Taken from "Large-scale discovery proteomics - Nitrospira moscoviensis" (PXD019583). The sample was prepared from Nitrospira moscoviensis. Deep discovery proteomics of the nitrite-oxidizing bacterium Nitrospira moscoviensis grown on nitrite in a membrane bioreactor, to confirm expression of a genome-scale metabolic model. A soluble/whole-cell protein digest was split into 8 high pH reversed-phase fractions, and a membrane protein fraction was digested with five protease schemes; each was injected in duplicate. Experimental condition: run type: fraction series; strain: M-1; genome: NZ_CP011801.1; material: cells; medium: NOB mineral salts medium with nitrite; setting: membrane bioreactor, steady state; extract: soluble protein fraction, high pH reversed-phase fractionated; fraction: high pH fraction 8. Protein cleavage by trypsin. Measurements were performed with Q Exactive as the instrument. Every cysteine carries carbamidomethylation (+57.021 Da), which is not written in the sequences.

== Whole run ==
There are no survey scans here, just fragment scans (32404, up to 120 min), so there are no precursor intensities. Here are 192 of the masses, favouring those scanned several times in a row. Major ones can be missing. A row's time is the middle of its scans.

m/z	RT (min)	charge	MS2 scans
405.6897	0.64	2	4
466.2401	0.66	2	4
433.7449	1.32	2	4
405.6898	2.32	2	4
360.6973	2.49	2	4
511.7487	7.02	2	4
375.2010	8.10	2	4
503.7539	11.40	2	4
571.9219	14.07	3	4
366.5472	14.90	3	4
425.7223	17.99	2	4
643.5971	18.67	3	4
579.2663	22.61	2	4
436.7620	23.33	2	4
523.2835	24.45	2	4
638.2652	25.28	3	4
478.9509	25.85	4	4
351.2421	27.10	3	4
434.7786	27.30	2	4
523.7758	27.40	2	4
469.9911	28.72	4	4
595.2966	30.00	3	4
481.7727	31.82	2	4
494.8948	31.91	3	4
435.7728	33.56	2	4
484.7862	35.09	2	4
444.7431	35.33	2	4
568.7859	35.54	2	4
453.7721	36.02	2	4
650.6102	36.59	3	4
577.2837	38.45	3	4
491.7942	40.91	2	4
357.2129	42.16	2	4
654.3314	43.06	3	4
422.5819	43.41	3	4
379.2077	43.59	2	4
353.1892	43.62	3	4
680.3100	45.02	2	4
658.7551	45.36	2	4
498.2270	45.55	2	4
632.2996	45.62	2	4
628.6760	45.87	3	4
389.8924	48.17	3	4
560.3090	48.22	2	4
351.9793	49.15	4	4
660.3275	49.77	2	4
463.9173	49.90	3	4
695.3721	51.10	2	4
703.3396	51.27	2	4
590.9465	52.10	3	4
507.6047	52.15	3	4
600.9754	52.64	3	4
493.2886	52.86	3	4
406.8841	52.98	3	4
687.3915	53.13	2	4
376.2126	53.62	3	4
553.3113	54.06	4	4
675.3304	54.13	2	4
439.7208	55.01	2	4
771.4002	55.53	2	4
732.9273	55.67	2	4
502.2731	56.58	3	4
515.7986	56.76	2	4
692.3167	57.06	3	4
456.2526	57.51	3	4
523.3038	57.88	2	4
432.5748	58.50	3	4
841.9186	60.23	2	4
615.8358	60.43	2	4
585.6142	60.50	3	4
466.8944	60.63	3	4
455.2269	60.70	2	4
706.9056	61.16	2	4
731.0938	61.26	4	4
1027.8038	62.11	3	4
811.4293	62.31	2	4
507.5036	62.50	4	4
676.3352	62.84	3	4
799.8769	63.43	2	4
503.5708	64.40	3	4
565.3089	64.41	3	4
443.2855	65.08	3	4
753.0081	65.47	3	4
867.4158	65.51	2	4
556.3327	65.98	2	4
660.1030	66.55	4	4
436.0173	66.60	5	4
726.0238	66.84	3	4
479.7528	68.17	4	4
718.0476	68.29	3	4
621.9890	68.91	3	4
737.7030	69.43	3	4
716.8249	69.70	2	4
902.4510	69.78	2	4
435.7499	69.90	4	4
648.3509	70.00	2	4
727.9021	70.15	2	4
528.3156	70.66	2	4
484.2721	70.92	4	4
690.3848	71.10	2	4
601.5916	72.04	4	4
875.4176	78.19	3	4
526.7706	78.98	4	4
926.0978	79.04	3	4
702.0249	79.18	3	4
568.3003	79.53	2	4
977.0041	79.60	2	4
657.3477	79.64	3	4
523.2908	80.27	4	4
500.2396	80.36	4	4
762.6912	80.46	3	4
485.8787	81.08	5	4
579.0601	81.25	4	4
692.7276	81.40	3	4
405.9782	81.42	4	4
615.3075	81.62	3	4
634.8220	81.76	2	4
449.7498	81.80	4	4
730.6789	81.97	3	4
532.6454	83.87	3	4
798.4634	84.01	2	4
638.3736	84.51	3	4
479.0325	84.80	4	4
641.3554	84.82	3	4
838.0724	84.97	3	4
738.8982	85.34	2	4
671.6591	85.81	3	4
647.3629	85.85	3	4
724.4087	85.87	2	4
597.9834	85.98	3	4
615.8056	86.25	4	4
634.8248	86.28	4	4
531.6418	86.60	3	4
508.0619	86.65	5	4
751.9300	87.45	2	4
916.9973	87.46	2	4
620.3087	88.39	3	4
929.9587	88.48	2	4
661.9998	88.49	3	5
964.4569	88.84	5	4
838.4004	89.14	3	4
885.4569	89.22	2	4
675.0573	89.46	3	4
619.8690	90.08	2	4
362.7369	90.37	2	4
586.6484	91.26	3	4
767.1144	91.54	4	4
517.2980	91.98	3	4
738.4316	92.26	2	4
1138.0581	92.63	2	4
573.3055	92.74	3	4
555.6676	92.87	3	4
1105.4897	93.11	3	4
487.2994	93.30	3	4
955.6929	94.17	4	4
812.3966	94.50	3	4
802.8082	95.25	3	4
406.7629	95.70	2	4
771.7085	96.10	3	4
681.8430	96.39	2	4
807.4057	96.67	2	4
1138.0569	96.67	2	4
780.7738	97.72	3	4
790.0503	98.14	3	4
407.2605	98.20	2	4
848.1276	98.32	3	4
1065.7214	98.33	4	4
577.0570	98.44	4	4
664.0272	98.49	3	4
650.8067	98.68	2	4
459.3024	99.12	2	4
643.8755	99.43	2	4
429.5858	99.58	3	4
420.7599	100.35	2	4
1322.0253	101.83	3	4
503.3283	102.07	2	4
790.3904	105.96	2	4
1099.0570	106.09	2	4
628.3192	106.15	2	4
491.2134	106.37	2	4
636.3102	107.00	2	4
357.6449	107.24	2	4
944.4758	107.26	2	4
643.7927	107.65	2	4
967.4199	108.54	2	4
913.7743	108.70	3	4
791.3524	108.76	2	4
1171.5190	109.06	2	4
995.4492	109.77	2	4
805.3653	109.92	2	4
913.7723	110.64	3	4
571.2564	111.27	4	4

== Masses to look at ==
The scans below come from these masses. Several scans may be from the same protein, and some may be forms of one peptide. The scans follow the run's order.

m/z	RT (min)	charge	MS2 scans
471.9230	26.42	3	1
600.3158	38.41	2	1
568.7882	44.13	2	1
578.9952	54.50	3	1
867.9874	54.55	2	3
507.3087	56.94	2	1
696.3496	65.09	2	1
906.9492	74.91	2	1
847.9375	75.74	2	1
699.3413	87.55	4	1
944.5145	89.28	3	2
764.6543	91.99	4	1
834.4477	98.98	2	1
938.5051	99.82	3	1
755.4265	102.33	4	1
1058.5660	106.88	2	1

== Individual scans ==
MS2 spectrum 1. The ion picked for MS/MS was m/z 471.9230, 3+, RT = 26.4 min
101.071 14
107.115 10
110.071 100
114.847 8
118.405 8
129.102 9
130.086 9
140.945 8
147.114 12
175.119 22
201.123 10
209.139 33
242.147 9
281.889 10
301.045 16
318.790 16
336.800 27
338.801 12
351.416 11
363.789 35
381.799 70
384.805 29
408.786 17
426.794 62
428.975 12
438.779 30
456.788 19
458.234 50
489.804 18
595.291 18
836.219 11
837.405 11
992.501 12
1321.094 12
Annotated peaks:
ion	m/z
y1	175.119
y4	458.234
y5	595.291
y7	837.405
a2	209.139
immonium Q	101.071
immonium H	110.071
Likeliest peptide: HVQLVLEHPGER, 0.90
Protein: histidine kinase (NITMOv2_2232, A0A0K2GCH3)

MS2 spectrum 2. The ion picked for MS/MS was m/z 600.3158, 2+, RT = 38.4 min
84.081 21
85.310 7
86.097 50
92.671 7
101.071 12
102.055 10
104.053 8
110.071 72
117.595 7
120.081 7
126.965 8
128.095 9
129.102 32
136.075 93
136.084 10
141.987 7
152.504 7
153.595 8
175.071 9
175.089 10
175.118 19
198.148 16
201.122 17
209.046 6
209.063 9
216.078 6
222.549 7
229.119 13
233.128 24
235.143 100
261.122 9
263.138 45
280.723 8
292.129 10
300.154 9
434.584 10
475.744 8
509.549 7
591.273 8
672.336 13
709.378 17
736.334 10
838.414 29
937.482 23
Annotated peaks:
ion	m/z
y6	709.378
y7	838.414
y8	937.482
b2	263.138
y1-18	129.102
a2	235.143
internal VEA	300.154
immonium K-17	84.081
immonium Q	101.071
immonium E	102.055
immonium Y	136.075
Likeliest peptide: VYVEAYQVTK, 0.90
Protein: DUF255 domain-containing protein (NITMOv2_2100, A0A0K2GD45)

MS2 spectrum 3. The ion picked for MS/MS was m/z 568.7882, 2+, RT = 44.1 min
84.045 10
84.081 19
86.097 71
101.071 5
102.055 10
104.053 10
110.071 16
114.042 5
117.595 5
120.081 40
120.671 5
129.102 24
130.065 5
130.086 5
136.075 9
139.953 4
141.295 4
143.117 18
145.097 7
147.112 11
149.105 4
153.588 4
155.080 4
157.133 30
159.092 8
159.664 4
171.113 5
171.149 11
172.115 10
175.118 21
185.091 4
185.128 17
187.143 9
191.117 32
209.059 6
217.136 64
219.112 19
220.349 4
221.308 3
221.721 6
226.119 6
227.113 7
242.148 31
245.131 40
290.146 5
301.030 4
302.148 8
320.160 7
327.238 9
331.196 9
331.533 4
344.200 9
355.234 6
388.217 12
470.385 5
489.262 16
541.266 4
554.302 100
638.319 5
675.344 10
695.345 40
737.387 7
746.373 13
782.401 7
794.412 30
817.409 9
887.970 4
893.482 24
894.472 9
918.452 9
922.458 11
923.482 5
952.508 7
Annotated peaks:
ion	m/z
y1	147.112
y3	331.196
y4	388.217
y5	489.262
y5^2+	245.131
y6	675.344
y7	746.373
y8	817.409
y9	918.452
b2	219.112
b3	320.160
y1-18	129.102
y1-17	130.086
b3-18	302.148
a2	191.117
immonium K-17	84.081
immonium F	120.081
immonium W	159.092
Likeliest peptide: AFTAAWTGPSK, 0.99
Protein: Type II secretion system protein GspN (NITMOv2_2112, A0A0K2GCE7)
Further peaks fit a co-eluting peptide: MIVVGASAYAR [z=2] - y1 175.118, b3 344.200, y6 638.319, y7 695.345, y8 794.412, y9 893.482

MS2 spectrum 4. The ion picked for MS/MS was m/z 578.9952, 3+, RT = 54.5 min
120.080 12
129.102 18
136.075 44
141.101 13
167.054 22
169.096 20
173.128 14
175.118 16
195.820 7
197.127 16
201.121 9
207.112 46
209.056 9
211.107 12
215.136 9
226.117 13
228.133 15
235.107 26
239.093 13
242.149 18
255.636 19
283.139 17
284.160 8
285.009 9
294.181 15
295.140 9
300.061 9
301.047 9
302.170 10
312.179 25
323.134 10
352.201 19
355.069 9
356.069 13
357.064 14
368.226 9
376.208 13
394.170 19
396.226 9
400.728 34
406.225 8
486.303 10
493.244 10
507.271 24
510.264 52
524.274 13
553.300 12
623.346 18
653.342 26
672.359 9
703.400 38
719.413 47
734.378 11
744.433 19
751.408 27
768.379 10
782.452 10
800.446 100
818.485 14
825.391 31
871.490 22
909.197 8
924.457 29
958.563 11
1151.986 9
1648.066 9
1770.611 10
Annotated peaks:
ion	m/z
y4	406.225
y5	507.271
y7	703.400
y7^2+	352.201
y8	800.446
y8^2+	400.728
y9	871.490
b2	228.133
b5	510.264
b6	623.346
b7	751.408
y1-18	129.102
y3-17	302.170
b2-17	211.107
b5-17	493.244
b7-17	734.378
internal QGP	283.139
internal PPV	294.181
Likeliest peptide: VQGPQIQIAPPVTSATK, 0.99
Protein: Uncharacterized protein (NITMOv2_0568, A0A0K2G824)

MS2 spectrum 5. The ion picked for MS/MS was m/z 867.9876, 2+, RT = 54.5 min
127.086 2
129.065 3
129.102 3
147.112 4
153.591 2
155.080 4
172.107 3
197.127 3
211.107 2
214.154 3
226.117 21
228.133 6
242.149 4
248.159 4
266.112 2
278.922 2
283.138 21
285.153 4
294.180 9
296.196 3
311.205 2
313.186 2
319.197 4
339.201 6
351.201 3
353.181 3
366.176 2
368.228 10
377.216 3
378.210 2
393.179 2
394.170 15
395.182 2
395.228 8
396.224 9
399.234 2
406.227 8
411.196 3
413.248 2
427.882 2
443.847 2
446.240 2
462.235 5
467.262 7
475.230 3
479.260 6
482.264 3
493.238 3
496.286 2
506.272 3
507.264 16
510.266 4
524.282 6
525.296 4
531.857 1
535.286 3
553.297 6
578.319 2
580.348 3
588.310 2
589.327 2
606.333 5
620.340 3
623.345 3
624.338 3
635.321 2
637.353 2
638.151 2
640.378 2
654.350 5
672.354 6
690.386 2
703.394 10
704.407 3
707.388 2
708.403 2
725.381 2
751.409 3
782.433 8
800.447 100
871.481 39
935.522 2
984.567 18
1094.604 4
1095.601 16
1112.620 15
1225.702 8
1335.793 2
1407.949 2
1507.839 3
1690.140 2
Same neutral mass as scan 4, at another charge and at about the same time. The peaks in common include scan 4's b2, b5, b6, b7, y4, y7, y8 and y9.
Annotated peaks:
ion	m/z
y1	147.112
y2	248.159
y3	319.197
y4	406.227
y6	606.333
y7	703.394
y8	800.447
y9	871.481
y10	984.567
y11	1112.620
y12	1225.702
y15	1507.839
b2	228.133
b3	285.153
b5	510.266
b6	623.345
b7	751.409
b9	935.522
y1-18	129.102
y8-18	782.433
y11-18	1094.604
y11-17	1095.601
b2-17	211.107
b5-17	493.238
internal GP-28	127.086
internal GP	155.080
internal PV	197.127
internal QI-28	214.154
internal PQ	226.117
internal QI	242.149
internal QGP	283.138
internal PPV	294.180
internal QIA	313.186
internal PQI	339.201
internal PPVT	395.228
internal GPQI	396.224
internal QGPQ	411.196
internal PQIQ	467.262
internal PPVTSA	553.297
Likeliest peptide: VQGPQIQIAPPVTSATK, 0.99
Protein: Uncharacterized protein (NITMOv2_0568, A0A0K2G824)

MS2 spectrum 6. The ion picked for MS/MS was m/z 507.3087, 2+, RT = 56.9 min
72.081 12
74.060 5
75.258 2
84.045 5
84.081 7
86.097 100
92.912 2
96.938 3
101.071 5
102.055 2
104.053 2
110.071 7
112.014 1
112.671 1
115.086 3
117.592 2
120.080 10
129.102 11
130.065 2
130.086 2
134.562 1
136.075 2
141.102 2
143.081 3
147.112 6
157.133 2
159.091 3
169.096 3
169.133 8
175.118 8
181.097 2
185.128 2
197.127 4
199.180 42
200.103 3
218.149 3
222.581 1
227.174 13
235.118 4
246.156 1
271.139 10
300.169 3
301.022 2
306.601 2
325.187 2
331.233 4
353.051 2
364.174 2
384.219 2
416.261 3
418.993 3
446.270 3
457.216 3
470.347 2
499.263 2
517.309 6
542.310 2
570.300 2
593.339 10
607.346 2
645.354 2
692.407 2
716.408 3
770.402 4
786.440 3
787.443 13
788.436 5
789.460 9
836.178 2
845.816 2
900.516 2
Annotated peaks:
ion	m/z
y1	147.112
y2	218.149
y3	331.233
y4	517.309
y6	716.408
y7	787.443
b2	227.174
y1-18	129.102
y1-17	130.086
a2	199.180
internal AA-28	115.086
internal AA	143.081
internal LA-28	157.133
internal LA	185.128
internal AQ	200.103
internal AAQ	271.139
internal WL	300.169
internal AAQW	457.216
internal AQWL	499.263
immonium Q-17	84.045
immonium K-17	84.081
immonium L/I	86.097
immonium Q	101.071
immonium W	159.091
Likeliest peptide: ILAAQWLAK, 0.99
Protein: HEAT repeat domain-containing protein (NITMOv2_1090, A0A0K2G975)

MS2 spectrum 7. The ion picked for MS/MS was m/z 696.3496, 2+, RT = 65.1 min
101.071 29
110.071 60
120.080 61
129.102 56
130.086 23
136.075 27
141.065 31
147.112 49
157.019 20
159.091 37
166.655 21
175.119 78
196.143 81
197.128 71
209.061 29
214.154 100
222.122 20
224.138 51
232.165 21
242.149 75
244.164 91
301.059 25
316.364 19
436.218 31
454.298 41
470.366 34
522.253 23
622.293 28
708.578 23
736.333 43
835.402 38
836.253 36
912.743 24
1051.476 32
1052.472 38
Annotated peaks:
ion	m/z
y1	147.112
y4	436.218
y5	622.293
y6	736.333
y7	835.402
y9	1051.476
b2	242.149
y1-18	129.102
y1-17	130.086
b2-18	224.138
a1	101.071
a2	214.154
immonium W	159.091
y9 iso1	1052.472
Likeliest peptide: QLVDTVNWMGTK, 0.99
Protein: histidine kinase (NITMOv2_2232, A0A0K2GCH3)

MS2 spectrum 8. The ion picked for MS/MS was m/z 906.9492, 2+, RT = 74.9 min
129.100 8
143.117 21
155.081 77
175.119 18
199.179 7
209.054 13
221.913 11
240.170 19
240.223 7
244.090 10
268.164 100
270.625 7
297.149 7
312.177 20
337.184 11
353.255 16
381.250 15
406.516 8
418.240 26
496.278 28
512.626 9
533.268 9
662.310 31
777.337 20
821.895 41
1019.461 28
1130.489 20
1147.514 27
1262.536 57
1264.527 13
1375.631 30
Annotated peaks:
ion	m/z
y1	175.119
y4	418.240
y5	533.268
y6	662.310
y7	777.337
y9	1019.461
y10	1147.514
y11	1262.536
y12	1375.631
y15^2+	821.895
b3	268.164
y10-17	1130.489
a2	143.117
a3	240.170
internal PG	155.081
internal DQ	244.090
internal PGLI	381.250
internal PGLID	496.278
Likeliest peptide: AVPGLIDQLEDEDATAR, 0.99
Protein: HEAT repeat domain-containing protein (NITMOv2_1090, A0A0K2G975)

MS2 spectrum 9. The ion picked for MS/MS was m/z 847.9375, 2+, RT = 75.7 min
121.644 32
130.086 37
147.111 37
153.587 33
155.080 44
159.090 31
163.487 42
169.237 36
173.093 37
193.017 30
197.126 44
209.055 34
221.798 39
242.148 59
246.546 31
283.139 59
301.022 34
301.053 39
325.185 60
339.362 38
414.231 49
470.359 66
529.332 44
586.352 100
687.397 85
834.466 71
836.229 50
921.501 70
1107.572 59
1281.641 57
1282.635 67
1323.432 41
Annotated peaks:
ion	m/z
y1	147.111
y5	529.332
y6	586.352
y7	687.397
y8	834.466
y9	921.501
y10	1107.572
y12	1281.641
b3	242.148
b5	414.231
y1-17	130.086
b4-18	325.185
internal GP	155.080
internal PV	197.126
immonium W	159.090
y12 iso1	1282.635
Likeliest peptide: GALTASSWSFTGPVSVK, 0.99
Protein: Type II secretion system protein GspN (NITMOv2_2112, A0A0K2GCE7)

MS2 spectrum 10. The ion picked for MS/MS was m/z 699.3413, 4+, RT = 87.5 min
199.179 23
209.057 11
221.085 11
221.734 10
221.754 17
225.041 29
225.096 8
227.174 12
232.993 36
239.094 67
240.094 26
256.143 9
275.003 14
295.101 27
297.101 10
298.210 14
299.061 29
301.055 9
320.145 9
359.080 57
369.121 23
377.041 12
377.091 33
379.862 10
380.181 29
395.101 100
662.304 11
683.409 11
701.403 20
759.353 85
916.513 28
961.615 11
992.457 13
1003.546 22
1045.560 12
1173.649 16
Annotated peaks:
ion	m/z
y4	662.304
y5	759.353
y5^2+	380.181
b6	701.403
b6-18	683.409
Likeliest peptide: IHHSILPNETNSNFGFNLPWWDR, 0.60; alternatively anything else, 0.40
Protein: Sterol desaturase (NITMOv2_2423, A0A0K2GCZ9), if the peptide is right

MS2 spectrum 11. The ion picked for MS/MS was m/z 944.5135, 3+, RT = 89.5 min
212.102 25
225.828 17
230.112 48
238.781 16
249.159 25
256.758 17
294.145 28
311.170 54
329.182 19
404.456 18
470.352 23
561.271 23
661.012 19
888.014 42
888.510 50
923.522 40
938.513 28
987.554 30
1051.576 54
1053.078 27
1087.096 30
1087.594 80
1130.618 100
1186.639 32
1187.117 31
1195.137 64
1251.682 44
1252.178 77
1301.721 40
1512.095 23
Annotated peaks:
ion	m/z
y17^2+	888.014
y18^2+	923.522
y19^2+	987.554
y20^2+	1051.576
y21^2+	1087.096
y23^2+	1195.137
y24^2+	1251.682
b2	230.112
b3	329.182
b22^2+	1130.618
b2-18	212.102
b3-18	311.170
parent-17^3+	938.513
y17^2+ iso1	888.510
y21^2+ iso1	1087.594
y24^2+ iso1	1252.178
Likeliest peptide: QTVLESAQQAGVAVLVNRPLNAMPAPR via the M+1 peak, 0.90
Protein: DUF255 domain-containing protein (NITMOv2_2100, A0A0K2GD45)

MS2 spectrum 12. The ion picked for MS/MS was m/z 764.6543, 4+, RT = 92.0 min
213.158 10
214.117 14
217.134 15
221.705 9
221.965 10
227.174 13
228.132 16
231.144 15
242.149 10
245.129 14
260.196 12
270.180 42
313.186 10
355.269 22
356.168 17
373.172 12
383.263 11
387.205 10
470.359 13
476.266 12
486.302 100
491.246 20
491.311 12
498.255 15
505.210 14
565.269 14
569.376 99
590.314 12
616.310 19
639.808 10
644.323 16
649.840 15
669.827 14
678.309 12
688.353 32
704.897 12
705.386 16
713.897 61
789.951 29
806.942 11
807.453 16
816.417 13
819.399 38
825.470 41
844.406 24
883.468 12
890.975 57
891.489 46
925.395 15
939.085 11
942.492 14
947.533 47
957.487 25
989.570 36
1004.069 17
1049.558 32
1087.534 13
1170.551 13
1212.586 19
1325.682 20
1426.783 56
Annotated peaks:
ion	m/z
y12	1426.783
y12^2+	713.897
y12^3+	476.266
y14^2+	806.942
y19^2+	1049.558
b3	214.117
b8	844.406
b9	957.487
y12-17^2+	705.386
y17-18^2+	942.492
Likeliest peptide: AAAQFAFHIPVSAMSVPALLELRDDKEK via the M+1 peak, 0.60; alternatively anything else, 0.40
Protein: HEAT repeat domain-containing protein (NITMOv2_1090, A0A0K2G975), if the peptide is right

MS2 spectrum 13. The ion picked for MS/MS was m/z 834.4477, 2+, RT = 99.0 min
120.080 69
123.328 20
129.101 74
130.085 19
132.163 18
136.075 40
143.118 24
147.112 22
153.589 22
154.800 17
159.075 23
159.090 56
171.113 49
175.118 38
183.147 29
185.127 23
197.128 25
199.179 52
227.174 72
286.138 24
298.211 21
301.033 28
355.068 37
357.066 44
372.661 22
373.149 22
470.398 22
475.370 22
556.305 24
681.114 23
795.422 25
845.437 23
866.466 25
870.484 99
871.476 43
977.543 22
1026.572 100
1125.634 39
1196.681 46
Annotated peaks:
ion	m/z
y1	175.118
y7	870.484
y9	1026.572
y10	1125.634
y11	1196.681
b2	171.113
b3	286.138
a2	143.118
internal ADW	373.149
immonium W	159.090
Likeliest peptide: VADWAVGVPLGLEWR, 0.99
Protein: Type II secretion system protein GspN (NITMOv2_2112, A0A0K2GCE7)

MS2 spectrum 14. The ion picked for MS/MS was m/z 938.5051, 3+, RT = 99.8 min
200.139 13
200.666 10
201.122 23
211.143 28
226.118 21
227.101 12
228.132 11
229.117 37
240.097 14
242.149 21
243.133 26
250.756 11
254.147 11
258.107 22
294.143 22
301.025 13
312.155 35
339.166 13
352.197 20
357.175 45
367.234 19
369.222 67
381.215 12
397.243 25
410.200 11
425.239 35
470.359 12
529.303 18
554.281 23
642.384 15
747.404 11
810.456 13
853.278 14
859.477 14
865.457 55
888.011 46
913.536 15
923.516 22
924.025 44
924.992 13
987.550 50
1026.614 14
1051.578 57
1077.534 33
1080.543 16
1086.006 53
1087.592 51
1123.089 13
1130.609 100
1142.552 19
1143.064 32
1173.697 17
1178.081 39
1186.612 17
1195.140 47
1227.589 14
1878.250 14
Annotated peaks:
ion	m/z
y17^2+	888.011
y18^2+	923.516
y19^2+	987.550
y20^2+	1051.578
y22^2+	1130.609
y23^2+	1195.140
b3	312.155
b4	425.239
b5	554.281
y23-17^2+	1186.612
b3-18	294.143
a4	397.243
internal AGV	228.132
y18^2+ iso1	924.025
Likeliest peptide: (pyro)-QTVLESAQQAGVAVLVNRPLNAMPAPR, 0.75; alternatively (pyro)-QTVLESAQQAGVAVLVNRPLNAMAPPR, 0.15
Protein: DUF255 domain-containing protein (NITMOv2_2100, A0A0K2GD45), if the peptide is right

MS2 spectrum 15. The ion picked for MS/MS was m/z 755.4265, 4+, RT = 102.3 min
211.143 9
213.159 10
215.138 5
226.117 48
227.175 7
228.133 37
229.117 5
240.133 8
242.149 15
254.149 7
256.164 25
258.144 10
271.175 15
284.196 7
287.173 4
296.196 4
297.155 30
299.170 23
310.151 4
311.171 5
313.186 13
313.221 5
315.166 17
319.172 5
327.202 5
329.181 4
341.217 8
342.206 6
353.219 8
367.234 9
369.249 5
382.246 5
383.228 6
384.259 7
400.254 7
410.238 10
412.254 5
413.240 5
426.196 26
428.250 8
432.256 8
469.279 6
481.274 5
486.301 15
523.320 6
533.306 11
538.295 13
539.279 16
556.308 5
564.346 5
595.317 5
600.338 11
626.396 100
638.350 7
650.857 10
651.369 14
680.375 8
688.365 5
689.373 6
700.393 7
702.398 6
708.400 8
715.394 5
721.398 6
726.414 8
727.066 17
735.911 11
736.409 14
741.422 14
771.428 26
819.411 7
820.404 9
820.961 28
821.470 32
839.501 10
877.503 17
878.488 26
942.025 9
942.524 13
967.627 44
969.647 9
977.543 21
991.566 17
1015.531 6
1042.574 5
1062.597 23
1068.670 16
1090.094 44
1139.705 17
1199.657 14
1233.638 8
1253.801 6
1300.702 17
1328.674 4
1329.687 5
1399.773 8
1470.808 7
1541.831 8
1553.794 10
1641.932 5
Annotated peaks:
ion	m/z
y6	626.396
y7	741.422
y8	878.488
y9	991.566
y10	1062.597
y11	1199.657
y11^2+	600.338
y12	1300.702
y12^2+	650.857
y13	1399.773
y13^2+	700.393
y14	1470.808
y14^2+	735.911
y15	1541.831
y15^2+	771.428
y16^2+	820.961
y17^2+	877.503
y18^2+	942.025
y19^2+	977.543
y21^2+	1090.094
y21^3+	727.066
y24^3+	821.470
b3	228.133
b4	299.170
b5	412.254
b6	469.279
b7	556.308
b9	726.414
b10	839.501
b7-18	538.295
b9-18	708.400
a4	271.175
a5	384.259
internal IP	211.143
internal IV	213.159
internal PQ	226.117
internal PAA	240.133
internal GAL	242.149
internal AAI	256.164
internal LGS	258.144
internal IGI	284.196
internal PQA	297.155
internal THA	310.151
internal GSIG	315.166
internal ALGS	329.181
internal VGAL	341.217
internal PAAI	353.219
internal IPQA	410.238
internal AEIV	413.240
internal PQAE	426.196
internal PQAEI	539.279
internal PQAEIV	638.350
y14^2+ iso1	736.409
y18^2+ iso1	942.524
Likeliest peptide: AVGALGSIGIPQAEIVAAVTHALHDPAAIVR via the M+1 peak, 0.99
Protein: HEAT repeat domain-containing protein (NITMOv2_1090, A0A0K2G975)

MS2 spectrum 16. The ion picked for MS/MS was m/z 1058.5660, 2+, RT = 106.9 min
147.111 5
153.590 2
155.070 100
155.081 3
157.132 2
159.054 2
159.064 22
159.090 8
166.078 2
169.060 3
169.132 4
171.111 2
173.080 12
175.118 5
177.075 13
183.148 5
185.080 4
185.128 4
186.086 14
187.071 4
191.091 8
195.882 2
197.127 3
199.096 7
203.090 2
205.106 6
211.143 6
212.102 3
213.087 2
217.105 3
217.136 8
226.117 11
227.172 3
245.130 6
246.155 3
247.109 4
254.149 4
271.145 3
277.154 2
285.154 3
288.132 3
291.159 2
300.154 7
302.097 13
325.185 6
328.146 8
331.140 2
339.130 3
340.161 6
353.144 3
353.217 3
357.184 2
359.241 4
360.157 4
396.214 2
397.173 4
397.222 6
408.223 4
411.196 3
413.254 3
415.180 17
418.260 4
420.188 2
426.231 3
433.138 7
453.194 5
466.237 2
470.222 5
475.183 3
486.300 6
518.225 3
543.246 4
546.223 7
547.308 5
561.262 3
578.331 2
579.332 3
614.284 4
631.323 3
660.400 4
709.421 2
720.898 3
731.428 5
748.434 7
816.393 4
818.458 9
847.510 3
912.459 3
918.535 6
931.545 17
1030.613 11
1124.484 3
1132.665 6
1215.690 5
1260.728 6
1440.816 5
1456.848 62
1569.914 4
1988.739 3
Annotated peaks:
ion	m/z
y1	175.118
y2	246.155
y3	359.241
y6	748.434
y7	847.510
y8	918.535
y10	1132.665
y11	1260.728
y13	1456.848
y14	1569.914
b2	245.130
b3	360.157
b4	475.183
b5	546.223
a2	217.136
a5	518.225
internal DAL	300.154
internal DDA	302.097
internal PVQ	325.185
internal LDDA	415.180
internal PVQT	426.231
Likeliest peptide: MLDDALPVQTLAVFLEIAR via the M+1 peak, 0.90
Protein: Putative transcriptional regulator, MarR family (NITMOv2_2255, A0A0K2GCI3)

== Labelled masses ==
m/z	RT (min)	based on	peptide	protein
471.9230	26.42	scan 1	HVQLVLEHPGER	histidine kinase (A0A0K2GCH3)
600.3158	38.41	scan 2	VYVEAYQVTK	DUF255 domain-containing protein (A0A0K2GD45)
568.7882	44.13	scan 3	AFTAAWTGPSK	Type II secretion system protein GspN (A0A0K2GCE7)
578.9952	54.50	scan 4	VQGPQIQIAPPVTSATK	Uncharacterized protein (A0A0K2G824)
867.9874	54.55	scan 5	VQGPQIQIAPPVTSATK	Uncharacterized protein (A0A0K2G824)
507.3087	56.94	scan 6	ILAAQWLAK	HEAT repeat domain-containing protein (A0A0K2G975)
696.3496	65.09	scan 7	QLVDTVNWMGTK	histidine kinase (A0A0K2GCH3)
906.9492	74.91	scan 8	AVPGLIDQLEDEDATAR	HEAT repeat domain-containing protein (A0A0K2G975)
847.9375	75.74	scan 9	GALTASSWSFTGPVSVK	Type II secretion system protein GspN (A0A0K2GCE7)
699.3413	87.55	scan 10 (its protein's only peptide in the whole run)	IHHSILPNETNSNFGFNLPWWDR (uncertain)	Sterol desaturase (A0A0K2GCZ9), if the peptide is right (rests on one peptide)
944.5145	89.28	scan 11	QTVLESAQQAGVAVLVNRPLNAMPAPR via the M+1 peak	DUF255 domain-containing protein (A0A0K2GD45)
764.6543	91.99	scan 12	AAAQFAFHIPVSAMSVPALLELRDDKEK via the M+1 peak (uncertain)	HEAT repeat domain-containing protein (A0A0K2G975), if the peptide is right
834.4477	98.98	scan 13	VADWAVGVPLGLEWR	Type II secretion system protein GspN (A0A0K2GCE7)
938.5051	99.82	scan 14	(pyro)-QTVLESAQQAGVAVLVNRPLNAMPAPR (uncertain)	DUF255 domain-containing protein (A0A0K2GD45), if the peptide is right
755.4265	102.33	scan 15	AVGALGSIGIPQAEIVAAVTHALHDPAAIVR via the M+1 peak	HEAT repeat domain-containing protein (A0A0K2G975)
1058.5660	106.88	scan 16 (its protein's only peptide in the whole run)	MLDDALPVQTLAVFLEIAR via the M+1 peak	Putative transcriptional regulator, MarR family (A0A0K2GCI3) (rests on one peptide)

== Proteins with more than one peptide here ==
- Scans 1 and 7: 2 peptides of histidine kinase (NITMOv2_2232, A0A0K2GCH3). These scans cover residues 256-267 and 372-383 of its 509 residues.
- Scans 2 and 11: 2 peptides of DUF255 domain-containing protein (NITMOv2_2100, A0A0K2GD45). These scans cover residues 283-292 and 990-1016 of its 1224 residues. Scan 14 may belong here too.
- Scans 3, 9 and 13: 3 peptides of Type II secretion system protein GspN (NITMOv2_2112, A0A0K2GCE7). These scans cover residues 2-12, 56-70 and 121-137 of its 296 residues.
- Scans 6, 8 and 15: 3 peptides of HEAT repeat domain-containing protein (NITMOv2_1090, A0A0K2G975). These scans cover residues 32-57 and 152-182 of its 340 residues. Scan 12 may belong here too.